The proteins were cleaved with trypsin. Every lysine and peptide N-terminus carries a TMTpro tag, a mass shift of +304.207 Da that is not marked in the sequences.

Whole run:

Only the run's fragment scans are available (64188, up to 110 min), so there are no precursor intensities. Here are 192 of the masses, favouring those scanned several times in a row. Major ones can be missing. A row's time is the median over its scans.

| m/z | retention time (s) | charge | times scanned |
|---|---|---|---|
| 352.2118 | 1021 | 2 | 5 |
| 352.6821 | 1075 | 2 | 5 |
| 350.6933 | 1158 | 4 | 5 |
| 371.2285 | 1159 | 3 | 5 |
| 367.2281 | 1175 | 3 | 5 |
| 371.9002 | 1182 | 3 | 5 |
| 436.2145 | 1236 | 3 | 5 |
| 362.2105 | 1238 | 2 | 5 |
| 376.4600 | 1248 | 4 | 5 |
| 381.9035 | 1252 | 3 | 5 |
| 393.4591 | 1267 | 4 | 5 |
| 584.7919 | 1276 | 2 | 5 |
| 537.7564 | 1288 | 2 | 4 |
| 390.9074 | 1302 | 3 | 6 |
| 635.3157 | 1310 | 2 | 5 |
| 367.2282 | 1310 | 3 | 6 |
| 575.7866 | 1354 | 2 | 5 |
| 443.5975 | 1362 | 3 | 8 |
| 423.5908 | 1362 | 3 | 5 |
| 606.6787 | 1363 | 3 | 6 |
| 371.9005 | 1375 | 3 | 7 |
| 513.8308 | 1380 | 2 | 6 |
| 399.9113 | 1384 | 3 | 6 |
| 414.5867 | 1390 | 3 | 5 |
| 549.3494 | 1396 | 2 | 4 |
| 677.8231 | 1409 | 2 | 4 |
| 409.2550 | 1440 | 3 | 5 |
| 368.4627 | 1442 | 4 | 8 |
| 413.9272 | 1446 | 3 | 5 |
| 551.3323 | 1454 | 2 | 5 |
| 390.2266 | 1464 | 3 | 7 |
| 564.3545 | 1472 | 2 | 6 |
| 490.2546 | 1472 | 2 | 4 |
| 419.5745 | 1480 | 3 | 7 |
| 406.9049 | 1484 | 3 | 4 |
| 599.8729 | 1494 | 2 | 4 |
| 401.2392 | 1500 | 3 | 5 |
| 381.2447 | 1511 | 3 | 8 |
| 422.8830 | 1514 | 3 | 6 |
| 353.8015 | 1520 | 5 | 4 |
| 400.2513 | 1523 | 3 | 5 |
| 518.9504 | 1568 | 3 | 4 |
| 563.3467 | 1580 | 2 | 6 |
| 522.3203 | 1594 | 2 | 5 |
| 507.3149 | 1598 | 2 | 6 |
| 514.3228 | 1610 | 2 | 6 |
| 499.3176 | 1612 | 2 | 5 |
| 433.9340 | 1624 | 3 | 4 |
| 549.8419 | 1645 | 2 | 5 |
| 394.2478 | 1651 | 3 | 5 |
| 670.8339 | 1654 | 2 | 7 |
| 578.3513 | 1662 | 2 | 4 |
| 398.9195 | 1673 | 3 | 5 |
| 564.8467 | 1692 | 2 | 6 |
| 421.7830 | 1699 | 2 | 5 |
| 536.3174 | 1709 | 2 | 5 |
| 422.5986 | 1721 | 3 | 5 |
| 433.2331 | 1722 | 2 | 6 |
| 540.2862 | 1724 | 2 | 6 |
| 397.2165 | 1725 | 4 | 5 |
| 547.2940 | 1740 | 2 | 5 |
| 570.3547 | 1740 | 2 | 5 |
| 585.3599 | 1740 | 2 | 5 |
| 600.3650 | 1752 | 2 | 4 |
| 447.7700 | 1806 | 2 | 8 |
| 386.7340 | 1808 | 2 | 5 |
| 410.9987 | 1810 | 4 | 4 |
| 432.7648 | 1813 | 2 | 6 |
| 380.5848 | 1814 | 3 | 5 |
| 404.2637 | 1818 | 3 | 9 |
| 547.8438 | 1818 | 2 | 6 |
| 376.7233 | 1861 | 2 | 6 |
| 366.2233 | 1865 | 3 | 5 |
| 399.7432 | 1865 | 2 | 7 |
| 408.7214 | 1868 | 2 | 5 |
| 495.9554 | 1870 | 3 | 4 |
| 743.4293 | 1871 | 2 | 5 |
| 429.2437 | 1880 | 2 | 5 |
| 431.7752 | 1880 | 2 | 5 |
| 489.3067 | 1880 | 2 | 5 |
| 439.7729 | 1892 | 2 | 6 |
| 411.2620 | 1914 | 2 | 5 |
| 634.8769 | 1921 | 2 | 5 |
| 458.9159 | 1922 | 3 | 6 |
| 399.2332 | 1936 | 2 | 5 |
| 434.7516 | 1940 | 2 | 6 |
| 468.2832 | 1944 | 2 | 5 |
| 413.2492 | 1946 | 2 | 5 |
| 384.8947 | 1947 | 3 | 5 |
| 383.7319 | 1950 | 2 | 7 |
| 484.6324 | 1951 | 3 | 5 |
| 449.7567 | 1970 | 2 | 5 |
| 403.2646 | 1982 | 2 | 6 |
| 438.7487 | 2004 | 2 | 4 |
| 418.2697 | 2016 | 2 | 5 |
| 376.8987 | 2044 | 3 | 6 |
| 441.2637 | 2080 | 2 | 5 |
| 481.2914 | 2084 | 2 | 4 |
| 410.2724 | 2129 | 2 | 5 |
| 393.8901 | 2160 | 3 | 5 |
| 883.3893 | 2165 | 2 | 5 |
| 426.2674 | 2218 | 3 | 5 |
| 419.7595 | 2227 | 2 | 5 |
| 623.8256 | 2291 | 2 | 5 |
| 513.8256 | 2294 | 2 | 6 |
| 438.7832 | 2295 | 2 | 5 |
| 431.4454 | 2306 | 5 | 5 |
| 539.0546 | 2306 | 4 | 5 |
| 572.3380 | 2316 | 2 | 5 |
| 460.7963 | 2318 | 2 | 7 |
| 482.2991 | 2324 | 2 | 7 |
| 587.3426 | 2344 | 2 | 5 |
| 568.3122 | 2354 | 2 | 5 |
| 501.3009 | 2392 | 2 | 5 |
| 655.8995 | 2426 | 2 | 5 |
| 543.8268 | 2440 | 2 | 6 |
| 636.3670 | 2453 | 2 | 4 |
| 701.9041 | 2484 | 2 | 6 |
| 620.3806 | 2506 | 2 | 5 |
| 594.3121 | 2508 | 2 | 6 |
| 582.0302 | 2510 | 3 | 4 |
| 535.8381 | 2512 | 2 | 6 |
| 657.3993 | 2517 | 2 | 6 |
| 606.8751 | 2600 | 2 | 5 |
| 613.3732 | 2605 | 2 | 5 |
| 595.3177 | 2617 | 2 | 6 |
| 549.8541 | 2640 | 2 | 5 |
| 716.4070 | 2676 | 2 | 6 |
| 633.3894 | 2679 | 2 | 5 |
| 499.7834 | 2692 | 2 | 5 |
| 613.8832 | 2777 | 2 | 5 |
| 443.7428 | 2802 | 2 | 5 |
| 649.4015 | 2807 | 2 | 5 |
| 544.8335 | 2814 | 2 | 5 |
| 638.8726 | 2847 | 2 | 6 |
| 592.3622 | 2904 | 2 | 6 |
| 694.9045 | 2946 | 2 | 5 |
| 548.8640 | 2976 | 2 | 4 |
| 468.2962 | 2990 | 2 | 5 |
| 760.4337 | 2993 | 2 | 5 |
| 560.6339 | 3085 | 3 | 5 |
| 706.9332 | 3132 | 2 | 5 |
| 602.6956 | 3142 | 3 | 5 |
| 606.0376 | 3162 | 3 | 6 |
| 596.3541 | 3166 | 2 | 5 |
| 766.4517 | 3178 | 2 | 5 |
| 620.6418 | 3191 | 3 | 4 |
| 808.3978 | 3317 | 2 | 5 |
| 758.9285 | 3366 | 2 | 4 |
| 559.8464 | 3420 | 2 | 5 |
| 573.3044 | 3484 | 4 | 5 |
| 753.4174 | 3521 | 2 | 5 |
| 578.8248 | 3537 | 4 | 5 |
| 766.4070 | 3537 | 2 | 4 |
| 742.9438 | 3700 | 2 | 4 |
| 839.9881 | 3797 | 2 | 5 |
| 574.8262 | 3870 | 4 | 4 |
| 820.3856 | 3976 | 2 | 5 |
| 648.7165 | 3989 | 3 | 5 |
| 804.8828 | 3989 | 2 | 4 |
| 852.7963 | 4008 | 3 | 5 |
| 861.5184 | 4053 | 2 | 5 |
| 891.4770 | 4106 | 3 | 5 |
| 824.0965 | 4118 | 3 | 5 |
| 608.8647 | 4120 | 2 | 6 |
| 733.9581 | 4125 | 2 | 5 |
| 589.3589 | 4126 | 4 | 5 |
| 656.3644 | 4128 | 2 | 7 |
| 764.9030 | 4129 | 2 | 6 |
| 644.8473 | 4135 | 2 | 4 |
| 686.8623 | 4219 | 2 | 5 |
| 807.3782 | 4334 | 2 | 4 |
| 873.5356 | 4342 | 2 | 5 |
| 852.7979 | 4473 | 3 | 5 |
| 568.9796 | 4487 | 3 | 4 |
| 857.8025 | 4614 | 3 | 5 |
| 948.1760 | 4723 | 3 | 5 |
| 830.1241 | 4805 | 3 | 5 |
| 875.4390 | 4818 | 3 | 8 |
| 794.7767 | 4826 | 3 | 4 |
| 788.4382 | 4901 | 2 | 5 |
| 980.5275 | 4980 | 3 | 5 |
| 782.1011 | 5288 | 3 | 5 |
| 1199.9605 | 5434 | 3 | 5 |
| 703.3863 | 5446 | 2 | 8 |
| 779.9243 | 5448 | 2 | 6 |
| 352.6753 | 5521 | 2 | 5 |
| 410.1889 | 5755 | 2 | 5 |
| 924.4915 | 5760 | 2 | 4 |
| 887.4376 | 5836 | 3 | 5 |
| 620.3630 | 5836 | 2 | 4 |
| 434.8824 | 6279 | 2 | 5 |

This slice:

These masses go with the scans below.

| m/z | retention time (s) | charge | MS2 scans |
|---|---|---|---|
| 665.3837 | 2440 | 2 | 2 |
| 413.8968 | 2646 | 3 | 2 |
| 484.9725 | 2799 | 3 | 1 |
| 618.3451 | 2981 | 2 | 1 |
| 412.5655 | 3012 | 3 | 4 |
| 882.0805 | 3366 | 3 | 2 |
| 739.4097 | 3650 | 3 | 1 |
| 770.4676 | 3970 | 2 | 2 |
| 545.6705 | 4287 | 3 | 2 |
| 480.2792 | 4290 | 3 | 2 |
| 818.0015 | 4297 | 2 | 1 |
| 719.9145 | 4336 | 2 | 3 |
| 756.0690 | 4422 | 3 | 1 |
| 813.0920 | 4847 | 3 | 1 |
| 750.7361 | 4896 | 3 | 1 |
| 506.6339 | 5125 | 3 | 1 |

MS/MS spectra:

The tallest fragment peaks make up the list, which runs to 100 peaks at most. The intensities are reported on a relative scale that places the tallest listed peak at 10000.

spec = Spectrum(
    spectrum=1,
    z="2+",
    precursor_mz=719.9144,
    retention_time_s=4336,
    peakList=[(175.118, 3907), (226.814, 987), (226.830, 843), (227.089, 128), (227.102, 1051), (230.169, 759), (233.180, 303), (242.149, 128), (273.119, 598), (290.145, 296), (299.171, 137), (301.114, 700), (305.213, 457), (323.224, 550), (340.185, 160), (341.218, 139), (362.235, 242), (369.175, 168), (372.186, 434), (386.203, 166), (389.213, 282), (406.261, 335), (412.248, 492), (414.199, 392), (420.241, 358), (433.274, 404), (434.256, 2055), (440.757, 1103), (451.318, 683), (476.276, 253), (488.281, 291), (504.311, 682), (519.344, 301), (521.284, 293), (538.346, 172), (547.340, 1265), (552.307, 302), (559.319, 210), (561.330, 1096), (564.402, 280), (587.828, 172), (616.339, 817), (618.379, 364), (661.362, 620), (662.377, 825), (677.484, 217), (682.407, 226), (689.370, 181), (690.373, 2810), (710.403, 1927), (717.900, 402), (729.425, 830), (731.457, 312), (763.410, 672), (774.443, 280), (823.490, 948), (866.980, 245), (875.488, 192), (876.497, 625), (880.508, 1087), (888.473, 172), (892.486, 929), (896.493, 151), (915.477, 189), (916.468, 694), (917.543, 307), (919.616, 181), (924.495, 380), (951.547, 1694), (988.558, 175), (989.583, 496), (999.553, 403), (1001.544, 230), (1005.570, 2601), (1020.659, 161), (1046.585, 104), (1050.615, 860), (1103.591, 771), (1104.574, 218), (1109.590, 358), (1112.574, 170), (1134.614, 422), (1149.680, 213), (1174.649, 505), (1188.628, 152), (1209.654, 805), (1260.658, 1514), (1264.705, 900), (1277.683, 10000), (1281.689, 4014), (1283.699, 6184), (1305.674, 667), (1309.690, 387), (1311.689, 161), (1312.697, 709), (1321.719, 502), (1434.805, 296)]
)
Likeliest peptide: ELYLGAVVDR
Confidence in the match: confident
Fragment assignments: 175.12 = y1, 290.15 = y2, 389.21 = y3, 488.28 = y4, 559.32 = y5, 616.34 = y6, 729.43 = y7, 892.49 = y8, 1005.57 = y9, 434.26 = b1, 547.34 = b2, 710.40 = b3, 823.49 = b4, 880.51 = b5, 951.55 = b6, 1050.62 = b7, 1149.68 = b8, 1264.71 = b9, 273.12 = y2-NH3, 372.19 = y3-NH3, 406.26 = a1, 519.34 = a2, 682.41 = a3, 242.15 = int. LGA, 341.22 = int. LGAV, 305.21 = intact tag

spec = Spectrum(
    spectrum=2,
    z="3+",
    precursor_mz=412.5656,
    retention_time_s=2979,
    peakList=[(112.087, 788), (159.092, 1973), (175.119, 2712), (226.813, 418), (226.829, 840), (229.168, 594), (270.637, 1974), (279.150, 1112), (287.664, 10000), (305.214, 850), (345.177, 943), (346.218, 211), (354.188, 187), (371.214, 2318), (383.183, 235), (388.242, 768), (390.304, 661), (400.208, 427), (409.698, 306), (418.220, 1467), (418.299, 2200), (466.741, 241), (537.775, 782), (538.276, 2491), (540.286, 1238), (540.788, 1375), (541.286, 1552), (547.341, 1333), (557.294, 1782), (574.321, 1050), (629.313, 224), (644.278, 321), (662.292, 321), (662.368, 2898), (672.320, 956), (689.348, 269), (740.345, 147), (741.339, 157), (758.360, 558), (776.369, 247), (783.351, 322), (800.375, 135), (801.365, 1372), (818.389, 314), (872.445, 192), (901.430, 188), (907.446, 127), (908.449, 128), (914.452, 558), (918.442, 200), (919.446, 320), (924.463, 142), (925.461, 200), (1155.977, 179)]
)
Likeliest peptide: LEDWGRR
Confidence in the match: confident
Fragment assignments: 175.12 = y1, 388.24 = y3, 574.32 = y4, 287.66 = y4++, 689.35 = y5, 345.18 = y5++, 818.39 = y6, 409.70 = y6++, 418.30 = b1, 547.34 = b2, 662.37 = b3, 371.21 = y3-NH3, 557.29 = y4-NH3, 279.15 = y4-NH3++, 672.32 = y5-NH3, 800.38 = y6-H2O, 801.37 = y6-NH3, 390.30 = a1, 400.21 = int. WGR, 112.09 = immonium R-NH3, 159.09 = immonium W, 305.21 = intact tag

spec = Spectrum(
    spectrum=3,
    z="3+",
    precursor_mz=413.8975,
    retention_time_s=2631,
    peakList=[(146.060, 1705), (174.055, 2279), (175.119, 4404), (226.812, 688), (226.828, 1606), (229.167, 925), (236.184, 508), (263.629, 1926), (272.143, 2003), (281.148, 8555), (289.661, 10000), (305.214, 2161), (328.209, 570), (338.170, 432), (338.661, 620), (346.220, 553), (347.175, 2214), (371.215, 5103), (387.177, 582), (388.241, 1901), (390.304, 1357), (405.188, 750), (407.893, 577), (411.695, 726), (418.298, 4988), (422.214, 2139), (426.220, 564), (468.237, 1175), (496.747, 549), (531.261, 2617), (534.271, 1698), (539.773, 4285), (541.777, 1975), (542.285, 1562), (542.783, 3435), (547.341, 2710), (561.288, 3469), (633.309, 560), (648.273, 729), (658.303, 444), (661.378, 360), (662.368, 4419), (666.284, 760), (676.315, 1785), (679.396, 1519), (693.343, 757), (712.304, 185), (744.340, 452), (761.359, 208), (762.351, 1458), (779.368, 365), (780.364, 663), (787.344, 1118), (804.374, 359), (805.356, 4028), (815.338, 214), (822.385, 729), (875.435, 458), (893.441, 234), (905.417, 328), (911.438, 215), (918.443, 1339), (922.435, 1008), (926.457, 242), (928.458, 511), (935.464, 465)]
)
Compared with scan 2, this peptide measures about 4.00 Da heavier. Recurring here: scan 2's b1, b2, b3, y1 and y3. Moved by the same mass, divided by the ion's charge: that scan's y4++ to 289.66, y5 to 693.34, y5++ to 347.18, y6 to 822.39, y6++ to 411.70.
Likeliest peptide: LEDW(kyn)GRR
Confidence in the match: fairly confident
Fragment assignments: 175.12 = y1, 388.24 = y3, 289.66 = y4++, 693.34 = y5, 347.18 = y5++, 822.39 = y6, 411.70 = y6++, 418.30 = b1, 547.34 = b2, 662.37 = b3, 371.22 = y3-NH3, 561.29 = y4-NH3, 281.15 = y4-NH3++, 676.32 = y5-NH3, 338.17 = y5-H2O++, 338.66 = y5-NH3++, 804.37 = y6-H2O, 805.36 = y6-NH3, 390.30 = a1, 407.89 = parent-H2O+++, 305.21 = intact tag

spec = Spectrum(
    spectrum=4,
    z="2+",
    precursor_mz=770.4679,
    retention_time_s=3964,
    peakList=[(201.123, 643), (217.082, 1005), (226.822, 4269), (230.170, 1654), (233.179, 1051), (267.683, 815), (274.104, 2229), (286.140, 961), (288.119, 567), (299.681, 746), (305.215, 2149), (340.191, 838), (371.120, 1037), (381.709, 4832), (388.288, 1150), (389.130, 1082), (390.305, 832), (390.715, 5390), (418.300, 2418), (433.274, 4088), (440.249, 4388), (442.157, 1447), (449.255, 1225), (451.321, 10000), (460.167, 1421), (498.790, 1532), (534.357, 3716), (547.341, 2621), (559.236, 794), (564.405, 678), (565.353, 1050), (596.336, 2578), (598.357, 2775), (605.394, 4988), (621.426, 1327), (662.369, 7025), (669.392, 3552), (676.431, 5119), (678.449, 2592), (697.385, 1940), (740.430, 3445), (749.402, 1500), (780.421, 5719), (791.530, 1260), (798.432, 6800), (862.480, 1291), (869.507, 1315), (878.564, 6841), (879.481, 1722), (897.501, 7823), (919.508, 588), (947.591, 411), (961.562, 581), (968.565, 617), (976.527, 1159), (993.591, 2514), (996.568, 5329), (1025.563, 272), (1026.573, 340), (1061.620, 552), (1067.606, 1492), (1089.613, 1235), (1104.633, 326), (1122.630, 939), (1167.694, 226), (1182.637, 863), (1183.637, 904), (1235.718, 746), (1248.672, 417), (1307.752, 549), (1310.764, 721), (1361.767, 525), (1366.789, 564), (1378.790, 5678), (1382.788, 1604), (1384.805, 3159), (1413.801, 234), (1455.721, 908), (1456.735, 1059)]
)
Likeliest peptide: LEN(deam)SLGGIK
Confidence in the match: confident
Fragment assignments: 451.32 = y1, 564.41 = y2, 621.43 = y3, 678.45 = y4, 791.53 = y5, 878.56 = y6, 993.59 = y7, 1122.63 = y8, 418.30 = b1, 547.34 = b2, 662.37 = b3, 749.40 = b4, 862.48 = b5, 919.51 = b6, 976.53 = b7, 1089.61 = b8, 1104.63 = y8-H2O, 390.31 = a1, 1061.62 = a8, 305.22 = intact tag

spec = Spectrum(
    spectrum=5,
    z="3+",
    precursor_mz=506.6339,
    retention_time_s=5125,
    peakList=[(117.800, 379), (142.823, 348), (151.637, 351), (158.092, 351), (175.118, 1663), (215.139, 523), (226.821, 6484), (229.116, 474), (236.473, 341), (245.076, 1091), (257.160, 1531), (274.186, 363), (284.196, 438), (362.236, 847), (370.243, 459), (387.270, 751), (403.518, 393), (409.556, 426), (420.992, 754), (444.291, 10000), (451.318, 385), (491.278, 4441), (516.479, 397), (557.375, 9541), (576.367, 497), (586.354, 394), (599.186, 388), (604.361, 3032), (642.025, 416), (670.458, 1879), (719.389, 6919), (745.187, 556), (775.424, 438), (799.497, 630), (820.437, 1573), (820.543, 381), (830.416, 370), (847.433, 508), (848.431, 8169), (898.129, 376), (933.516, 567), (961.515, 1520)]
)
Likeliest peptide: GELDEIIGIVR
Confidence in the match: confident
Fragment assignments: 175.12 = y1, 274.19 = y2, 387.27 = y3, 444.29 = y4, 557.38 = y5, 670.46 = y6, 799.50 = y7, 362.24 = b1, 491.28 = b2, 604.36 = b3, 719.39 = b4, 848.43 = b5, 961.52 = b6, 158.09 = y1-NH3, 257.16 = y2-NH3, 370.24 = y3-NH3, 586.35 = b3-H2O, 830.42 = b5-H2O, 576.37 = a3, 820.44 = a5, 933.52 = a6, 229.12 = int. LD, 245.08 = int. DE, 284.20 = int. IIG

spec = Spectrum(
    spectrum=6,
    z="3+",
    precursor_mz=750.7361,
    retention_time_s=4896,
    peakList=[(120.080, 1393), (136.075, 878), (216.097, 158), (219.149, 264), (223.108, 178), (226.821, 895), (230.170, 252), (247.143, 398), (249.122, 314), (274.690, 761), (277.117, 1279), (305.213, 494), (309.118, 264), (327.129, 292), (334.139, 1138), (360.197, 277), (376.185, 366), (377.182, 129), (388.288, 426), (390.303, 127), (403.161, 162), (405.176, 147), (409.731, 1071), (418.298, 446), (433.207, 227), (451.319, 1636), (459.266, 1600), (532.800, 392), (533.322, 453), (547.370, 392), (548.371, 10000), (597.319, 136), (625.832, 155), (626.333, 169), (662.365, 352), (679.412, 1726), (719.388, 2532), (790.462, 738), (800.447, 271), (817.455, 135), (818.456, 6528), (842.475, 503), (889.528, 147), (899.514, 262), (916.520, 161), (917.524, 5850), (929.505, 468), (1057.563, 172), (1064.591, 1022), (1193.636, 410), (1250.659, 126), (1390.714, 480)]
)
Likeliest peptide: IDEGVVFEGASYMPK
Confidence in the match: confident
Fragment assignments: 451.32 = y1, 548.37 = y2, 274.69 = y2++, 679.41 = y3, 842.48 = y4, 929.51 = y5, 1057.56 = y7, 418.30 = b1, 533.32 = b2, 662.37 = b3, 719.39 = b4, 818.46 = b5, 917.52 = b6, 1064.59 = b7, 1193.64 = b8, 1250.66 = b9, 800.45 = b5-H2O, 899.51 = b6-H2O, 1390.71 = b11-H2O, 390.30 = a1, 790.46 = a5, 889.53 = a6, 216.10 = int. GAS, 219.15 = int. VF-CO, 247.14 = int. VF, 249.12 = int. FE-CO, 277.12 = int. FE, 334.14 = int. FEG, 376.19 = int. VFE, 405.18 = int. FEGA, 433.21 = int. VFEG, 120.08 = immonium F, 136.08 = immonium Y, 305.21 = intact tag

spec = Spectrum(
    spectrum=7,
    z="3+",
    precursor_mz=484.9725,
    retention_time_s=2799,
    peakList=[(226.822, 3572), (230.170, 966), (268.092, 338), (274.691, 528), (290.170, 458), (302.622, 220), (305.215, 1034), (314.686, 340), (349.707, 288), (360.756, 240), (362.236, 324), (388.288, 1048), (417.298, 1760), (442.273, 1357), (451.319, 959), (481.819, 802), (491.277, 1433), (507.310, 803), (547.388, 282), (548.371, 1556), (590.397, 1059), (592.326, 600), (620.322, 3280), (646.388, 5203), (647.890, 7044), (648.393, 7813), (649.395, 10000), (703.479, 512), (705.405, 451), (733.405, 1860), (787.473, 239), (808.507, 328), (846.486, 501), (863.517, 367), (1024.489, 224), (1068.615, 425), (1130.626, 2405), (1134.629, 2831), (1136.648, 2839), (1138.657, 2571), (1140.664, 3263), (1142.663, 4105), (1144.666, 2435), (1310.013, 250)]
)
Likeliest peptide: GEEILKR
Confidence in the match: fairly confident
Fragment assignments: 360.76 = y3++, 417.30 = y4++, 481.82 = y5++, 362.24 = b1, 491.28 = b2, 620.32 = b3, 733.41 = b4, 846.49 = b5, 590.40 = y2-NH3, 703.48 = y3-NH3, 592.33 = a3, 705.41 = a4, 305.22 = intact tag

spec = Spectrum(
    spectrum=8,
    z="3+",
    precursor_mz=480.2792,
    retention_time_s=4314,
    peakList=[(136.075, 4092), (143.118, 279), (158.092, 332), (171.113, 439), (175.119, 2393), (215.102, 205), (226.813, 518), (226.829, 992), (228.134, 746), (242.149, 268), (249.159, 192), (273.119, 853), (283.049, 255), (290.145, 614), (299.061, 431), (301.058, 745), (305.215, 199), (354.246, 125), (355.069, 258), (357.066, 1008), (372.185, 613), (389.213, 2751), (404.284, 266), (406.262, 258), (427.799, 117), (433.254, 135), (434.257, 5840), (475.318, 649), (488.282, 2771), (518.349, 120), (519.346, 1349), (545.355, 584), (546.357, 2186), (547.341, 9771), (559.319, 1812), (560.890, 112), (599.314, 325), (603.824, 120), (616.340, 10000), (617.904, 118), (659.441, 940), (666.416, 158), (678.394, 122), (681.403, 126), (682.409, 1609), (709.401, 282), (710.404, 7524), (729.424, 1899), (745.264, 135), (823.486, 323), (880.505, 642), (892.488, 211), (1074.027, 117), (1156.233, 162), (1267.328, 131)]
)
The same neutral mass as scan 1, in a different charge state and at about the same time. Recurring here: scan 1's y1, y2, y3, y4, y5, y6, y7 and y8.
Likeliest peptide: ELYLGAVVDR
Confidence in the match: confident
Fragment assignments: 175.12 = y1, 290.15 = y2, 389.21 = y3, 488.28 = y4, 559.32 = y5, 616.34 = y6, 729.42 = y7, 892.49 = y8, 434.26 = b1, 547.34 = b2, 710.40 = b3, 823.49 = b4, 880.51 = b5, 158.09 = y1-NH3, 273.12 = y2-NH3, 372.19 = y3-NH3, 599.31 = y6-NH3, 406.26 = a1, 519.35 = a2, 682.41 = a3, 143.12 = int. LG-CO, 171.11 = int. LG, 215.10 = int. VD, 228.13 = int. GAV, 242.15 = int. LGA, 136.08 = immonium Y, 305.22 = intact tag

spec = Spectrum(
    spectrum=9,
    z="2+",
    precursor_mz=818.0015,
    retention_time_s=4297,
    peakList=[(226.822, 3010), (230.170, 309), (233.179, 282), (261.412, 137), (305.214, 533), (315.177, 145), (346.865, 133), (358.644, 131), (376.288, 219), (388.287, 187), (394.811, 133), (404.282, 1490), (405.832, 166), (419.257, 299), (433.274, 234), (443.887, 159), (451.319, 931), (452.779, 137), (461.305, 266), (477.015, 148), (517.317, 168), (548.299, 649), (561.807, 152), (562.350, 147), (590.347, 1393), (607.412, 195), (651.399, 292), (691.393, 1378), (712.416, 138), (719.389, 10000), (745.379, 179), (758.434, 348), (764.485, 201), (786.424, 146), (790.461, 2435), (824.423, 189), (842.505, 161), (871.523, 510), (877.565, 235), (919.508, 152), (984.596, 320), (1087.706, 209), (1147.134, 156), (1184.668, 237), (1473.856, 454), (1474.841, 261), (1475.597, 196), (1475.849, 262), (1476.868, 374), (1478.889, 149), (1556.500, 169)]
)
Likeliest peptide: NEPLLLAEK
Confidence in the match: fairly confident
Fragment assignments: 451.32 = y1, 651.40 = y3, 764.49 = y4, 877.57 = y5, 1087.71 = y7, 419.26 = b1, 548.30 = b2, 758.43 = b4, 871.52 = b5, 984.60 = b6, 1184.67 = b8, 562.35 = y2-H2O, 305.21 = intact tag

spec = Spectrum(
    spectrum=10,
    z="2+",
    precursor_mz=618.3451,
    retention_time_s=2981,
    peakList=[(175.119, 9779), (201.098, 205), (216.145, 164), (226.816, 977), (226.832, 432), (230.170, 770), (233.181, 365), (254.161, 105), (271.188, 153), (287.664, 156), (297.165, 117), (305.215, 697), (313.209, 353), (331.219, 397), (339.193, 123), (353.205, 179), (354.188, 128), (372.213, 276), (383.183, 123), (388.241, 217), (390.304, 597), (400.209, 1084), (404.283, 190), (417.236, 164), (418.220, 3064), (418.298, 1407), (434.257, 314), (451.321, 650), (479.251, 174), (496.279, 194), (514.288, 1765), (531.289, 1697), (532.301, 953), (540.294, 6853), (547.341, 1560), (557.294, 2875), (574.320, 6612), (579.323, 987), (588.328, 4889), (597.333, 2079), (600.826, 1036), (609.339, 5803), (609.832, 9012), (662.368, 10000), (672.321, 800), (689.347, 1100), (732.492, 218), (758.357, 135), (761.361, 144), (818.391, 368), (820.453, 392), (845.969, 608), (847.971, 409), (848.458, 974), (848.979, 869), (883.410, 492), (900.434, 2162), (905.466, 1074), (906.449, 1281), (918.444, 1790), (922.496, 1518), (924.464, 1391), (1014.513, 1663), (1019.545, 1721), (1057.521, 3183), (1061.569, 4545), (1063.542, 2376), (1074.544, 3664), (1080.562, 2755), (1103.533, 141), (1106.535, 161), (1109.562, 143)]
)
Same neutral mass as scan 2, at another charge and at about the same time. Shared peaks include scan 2's b2, b3, y1, y3, y4, y4++, y5 and y6.
Likeliest peptide: LEDWGRR
Confidence in the match: confident
Fragment assignments: 175.12 = y1, 331.22 = y2, 388.24 = y3, 574.32 = y4, 287.66 = y4++, 689.35 = y5, 818.39 = y6, 418.30 = b1, 547.34 = b2, 662.37 = b3, 905.47 = b5, 1061.57 = b6, 531.29 = b6++, 313.21 = y2-H2O, 557.29 = y4-NH3, 672.32 = y5-NH3, 390.30 = a1, 609.34 = parent-H2O++, 609.83 = parent-NH3++, 400.21 = int. WGR, 305.22 = intact tag

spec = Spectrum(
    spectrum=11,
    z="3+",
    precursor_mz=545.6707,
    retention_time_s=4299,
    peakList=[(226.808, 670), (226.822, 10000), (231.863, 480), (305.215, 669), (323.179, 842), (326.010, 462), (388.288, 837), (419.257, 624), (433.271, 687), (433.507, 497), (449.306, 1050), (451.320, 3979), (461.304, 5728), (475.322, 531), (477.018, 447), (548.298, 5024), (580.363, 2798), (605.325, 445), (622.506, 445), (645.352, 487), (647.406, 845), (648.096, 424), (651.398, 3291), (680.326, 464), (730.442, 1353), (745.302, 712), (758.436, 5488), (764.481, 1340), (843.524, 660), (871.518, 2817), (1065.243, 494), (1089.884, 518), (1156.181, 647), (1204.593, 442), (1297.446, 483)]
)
The same neutral mass as scan 9, at another charge and at about the same time. The peaks in common include scan 9's b1, b2, b4, b5, y1, y3 and y4.
Likeliest peptide: NEPLLLAEK
Confidence in the match: confident
Fragment assignments: 451.32 = y1, 580.36 = y2, 651.40 = y3, 764.48 = y4, 419.26 = b1, 548.30 = b2, 645.35 = b3, 758.44 = b4, 871.52 = b5, 730.44 = a4, 843.52 = a5, 305.22 = intact tag

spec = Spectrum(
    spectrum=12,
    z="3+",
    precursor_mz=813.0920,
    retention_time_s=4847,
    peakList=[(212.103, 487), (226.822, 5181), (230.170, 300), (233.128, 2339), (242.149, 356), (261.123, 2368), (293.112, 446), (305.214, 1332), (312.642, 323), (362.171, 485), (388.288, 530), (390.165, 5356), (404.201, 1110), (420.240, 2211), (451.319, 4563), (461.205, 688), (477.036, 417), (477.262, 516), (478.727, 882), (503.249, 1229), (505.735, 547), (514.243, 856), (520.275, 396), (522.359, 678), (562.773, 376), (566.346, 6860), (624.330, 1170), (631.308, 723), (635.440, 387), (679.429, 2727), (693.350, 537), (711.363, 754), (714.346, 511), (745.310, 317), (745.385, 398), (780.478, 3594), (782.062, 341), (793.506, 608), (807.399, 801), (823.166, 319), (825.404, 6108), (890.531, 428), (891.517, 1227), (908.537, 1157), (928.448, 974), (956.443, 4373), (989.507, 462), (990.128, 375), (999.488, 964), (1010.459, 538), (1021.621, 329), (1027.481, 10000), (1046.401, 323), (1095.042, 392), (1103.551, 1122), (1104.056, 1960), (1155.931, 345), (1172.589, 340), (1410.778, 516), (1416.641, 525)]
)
Likeliest peptide: N(deam)GFSNMAPYELQTLDK
Confidence in the match: confident
Fragment assignments: 451.32 = y1, 566.35 = y2, 679.43 = y3, 780.48 = y4, 908.54 = y5, 1021.62 = y6, 1410.78 = y9, 420.24 = b1, 477.26 = b2, 624.33 = b3, 711.36 = b4, 825.40 = b5, 956.44 = b6, 1027.48 = b7, 1416.64 = b10, 890.53 = y5-H2O, 891.52 = y5-NH3, 693.35 = b4-H2O, 1010.46 = b7-NH3, 928.45 = a6, 999.49 = a7, 233.13 = int. PY-CO, 242.15 = int. LQ, 261.12 = int. PY, 293.11 = int. YE, 390.17 = int. PYE, 461.21 = int. APYE, 503.25 = int. PYEL, 631.31 = int. PYELQ, 305.21 = intact tag

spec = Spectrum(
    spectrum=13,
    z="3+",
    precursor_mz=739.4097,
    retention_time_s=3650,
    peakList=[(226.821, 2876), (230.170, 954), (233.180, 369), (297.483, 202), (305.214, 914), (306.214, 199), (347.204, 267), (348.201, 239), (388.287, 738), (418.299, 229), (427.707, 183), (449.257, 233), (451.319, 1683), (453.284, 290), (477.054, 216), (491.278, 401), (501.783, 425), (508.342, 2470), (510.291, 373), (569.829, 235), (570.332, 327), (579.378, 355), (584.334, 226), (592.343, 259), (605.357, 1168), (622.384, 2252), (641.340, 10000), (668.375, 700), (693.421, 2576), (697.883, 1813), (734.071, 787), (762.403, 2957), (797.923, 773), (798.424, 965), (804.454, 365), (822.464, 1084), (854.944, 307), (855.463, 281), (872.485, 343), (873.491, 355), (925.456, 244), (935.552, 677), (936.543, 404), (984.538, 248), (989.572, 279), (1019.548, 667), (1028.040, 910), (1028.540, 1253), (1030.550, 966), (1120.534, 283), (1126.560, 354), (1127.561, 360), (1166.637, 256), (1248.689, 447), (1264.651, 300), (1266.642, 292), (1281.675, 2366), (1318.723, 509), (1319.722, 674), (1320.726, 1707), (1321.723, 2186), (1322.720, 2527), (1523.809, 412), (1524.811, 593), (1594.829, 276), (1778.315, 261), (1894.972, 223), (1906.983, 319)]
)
Likeliest peptide: LRGETASFDIEANGK
Confidence in the match: confident
Fragment assignments: 451.32 = y1, 508.34 = y2, 622.38 = y3, 693.42 = y4, 822.46 = y5, 935.55 = y6, 418.30 = b1, 510.29 = b7++, 1166.64 = b8, 1281.68 = b9, 641.34 = b9++, 697.88 = b10++, 1523.81 = b11, 762.40 = b11++, 1594.83 = b12, 797.92 = b12++, 854.94 = b13++, 605.36 = y3-NH3, 804.45 = y5-H2O, 501.78 = b7-NH3++, 1264.65 = b9-NH3, 305.21 = intact tag, 798.42 = b12++ 13C, 1524.81 = b11 13C

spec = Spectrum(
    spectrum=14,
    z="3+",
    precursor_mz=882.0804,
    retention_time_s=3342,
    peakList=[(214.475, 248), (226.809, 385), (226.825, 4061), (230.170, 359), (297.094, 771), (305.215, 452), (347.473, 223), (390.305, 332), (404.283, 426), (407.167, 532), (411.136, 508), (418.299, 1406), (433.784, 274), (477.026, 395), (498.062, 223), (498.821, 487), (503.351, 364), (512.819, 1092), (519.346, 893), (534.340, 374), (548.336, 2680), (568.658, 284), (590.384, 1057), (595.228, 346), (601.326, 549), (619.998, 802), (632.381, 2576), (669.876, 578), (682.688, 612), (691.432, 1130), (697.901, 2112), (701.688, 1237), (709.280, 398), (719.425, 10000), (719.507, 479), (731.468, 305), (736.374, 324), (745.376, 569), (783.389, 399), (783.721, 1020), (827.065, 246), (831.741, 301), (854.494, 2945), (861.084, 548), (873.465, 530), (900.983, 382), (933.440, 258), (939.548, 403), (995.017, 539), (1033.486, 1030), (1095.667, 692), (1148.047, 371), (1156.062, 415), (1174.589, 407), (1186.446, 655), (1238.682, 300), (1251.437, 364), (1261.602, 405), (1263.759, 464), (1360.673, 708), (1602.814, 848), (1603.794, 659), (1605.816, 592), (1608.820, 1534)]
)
Likeliest peptide: KESAAPAMPGHDGMGGMGGM(ox)M
Confidence in the match: tentative
Alternative assignments: KESAAPAMPGHDGMGGMGGMM(ox) (doubtful)
Fragment assignments (top candidate): 297.09 = y2, 411.14 = y4, 433.78 = b2++, 512.82 = b4++, 1095.67 = b5, 548.34 = b5++, 1263.76 = b7, 632.38 = b7++, 697.90 = b8++, 900.98 = b12++, 995.02 = b14++, 1174.59 = b19++, 1186.45 = y13-CH4SO, 407.17 = int. PGHD, 595.23 = int. PGHDGM, 305.22 = intact tag

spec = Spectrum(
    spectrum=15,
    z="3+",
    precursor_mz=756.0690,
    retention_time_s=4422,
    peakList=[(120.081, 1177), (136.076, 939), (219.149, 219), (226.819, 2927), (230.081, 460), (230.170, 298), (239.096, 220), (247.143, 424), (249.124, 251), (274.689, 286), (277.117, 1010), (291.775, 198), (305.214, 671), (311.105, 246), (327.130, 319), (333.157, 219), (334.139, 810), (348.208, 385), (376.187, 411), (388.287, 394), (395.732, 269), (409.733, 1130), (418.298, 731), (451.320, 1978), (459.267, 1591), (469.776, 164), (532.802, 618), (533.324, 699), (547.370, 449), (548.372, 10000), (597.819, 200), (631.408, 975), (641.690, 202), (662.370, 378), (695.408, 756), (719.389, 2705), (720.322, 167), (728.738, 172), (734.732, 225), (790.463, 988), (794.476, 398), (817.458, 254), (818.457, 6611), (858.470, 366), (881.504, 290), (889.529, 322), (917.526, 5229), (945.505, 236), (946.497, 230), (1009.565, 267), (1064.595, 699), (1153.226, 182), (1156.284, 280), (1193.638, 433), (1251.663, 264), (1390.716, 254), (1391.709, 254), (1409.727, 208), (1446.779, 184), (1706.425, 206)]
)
Against scan 6, this peptide measures about 16.00 Da heavier. Shared peaks include that scan's b4, b5, b6, b7, b8, y1, y2 and y2++. Shifted by that mass: scan 6's y3 to 695.41, y4 to 858.47, y5 to 945.51.
Likeliest peptide: IDEGVVFEGASYM(ox)PK
Confidence in the match: confident
Fragment assignments: 451.32 = y1, 548.37 = y2, 274.69 = y2++, 695.41 = y3, 348.21 = y3++, 858.47 = y4, 945.51 = y5, 418.30 = b1, 533.32 = b2, 662.37 = b3, 719.39 = b4, 818.46 = b5, 917.53 = b6, 1064.60 = b7, 1193.64 = b8, 631.41 = y3-CH4SO, 794.48 = y4-CH4SO, 881.50 = y5-CH4SO, 1009.57 = y7-CH4SO, 1390.72 = b11-H2O, 790.46 = a5, 889.53 = a6, 734.73 = parent-CH4SO+++, 219.15 = int. VF-CO, 247.14 = int. VF, 249.12 = int. FE-CO, 277.12 = int. FE, 311.11 = int. YM(ox), 334.14 = int. FEG, 376.19 = int. VFE, 120.08 = immonium F, 136.08 = immonium Y, 305.21 = intact tag, 1391.71 = b11-H2O 13C

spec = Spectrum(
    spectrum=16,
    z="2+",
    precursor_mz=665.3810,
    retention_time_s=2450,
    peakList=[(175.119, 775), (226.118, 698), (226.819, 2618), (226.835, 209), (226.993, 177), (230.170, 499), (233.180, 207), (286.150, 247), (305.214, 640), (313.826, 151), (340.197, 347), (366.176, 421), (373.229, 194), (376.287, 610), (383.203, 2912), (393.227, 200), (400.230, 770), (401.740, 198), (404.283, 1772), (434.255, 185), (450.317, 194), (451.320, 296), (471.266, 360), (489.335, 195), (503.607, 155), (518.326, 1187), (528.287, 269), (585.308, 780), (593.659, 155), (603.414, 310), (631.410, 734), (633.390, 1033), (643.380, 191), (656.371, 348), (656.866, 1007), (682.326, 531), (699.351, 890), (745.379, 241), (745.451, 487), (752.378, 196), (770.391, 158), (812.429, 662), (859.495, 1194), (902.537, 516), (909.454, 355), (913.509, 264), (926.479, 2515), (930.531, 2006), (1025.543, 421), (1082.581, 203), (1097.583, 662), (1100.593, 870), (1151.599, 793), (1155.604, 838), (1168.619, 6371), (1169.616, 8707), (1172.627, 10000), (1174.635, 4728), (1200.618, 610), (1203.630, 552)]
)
Likeliest peptide: VNINGGAPQR
Confidence in the match: confident
Fragment assignments: 175.12 = y1, 400.23 = y3, 471.27 = y4, 528.29 = y5, 585.31 = y6, 699.35 = y7, 812.43 = y8, 926.48 = y9, 404.28 = b1, 518.33 = b2, 631.41 = b3, 745.45 = b4, 859.50 = b6, 930.53 = b7, 286.15 = y2-NH3, 383.20 = y3-NH3, 682.33 = y7-NH3, 909.45 = y9-NH3, 913.51 = b7-NH3, 376.29 = a1, 603.41 = a3, 902.54 = a7, 656.37 = parent-H2O++, 656.87 = parent-NH3++, 226.12 = int. GAP, 305.21 = intact tag

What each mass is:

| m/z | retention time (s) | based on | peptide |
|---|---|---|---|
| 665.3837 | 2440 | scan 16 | VNINGGAPQR |
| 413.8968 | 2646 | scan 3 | LEDW(kyn)GRR |
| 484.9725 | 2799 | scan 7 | GEEILKR |
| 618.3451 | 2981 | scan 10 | LEDWGRR |
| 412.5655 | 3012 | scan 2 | LEDWGRR |
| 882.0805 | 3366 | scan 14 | KESAAPAMPGHDGMGGMGGM(ox)M (site uncertain) |
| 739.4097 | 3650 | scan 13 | LRGETASFDIEANGK |
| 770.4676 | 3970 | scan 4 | LEN(deam)SLGGIK |
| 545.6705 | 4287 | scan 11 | NEPLLLAEK |
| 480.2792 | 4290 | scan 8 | ELYLGAVVDR |
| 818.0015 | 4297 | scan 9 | NEPLLLAEK |
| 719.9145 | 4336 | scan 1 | ELYLGAVVDR |
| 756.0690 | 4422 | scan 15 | IDEGVVFEGASYM(ox)PK |
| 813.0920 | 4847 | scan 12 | N(deam)GFSNMAPYELQTLDK |
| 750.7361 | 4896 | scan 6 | IDEGVVFEGASYMPK |
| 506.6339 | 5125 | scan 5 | GELDEIIGIVR |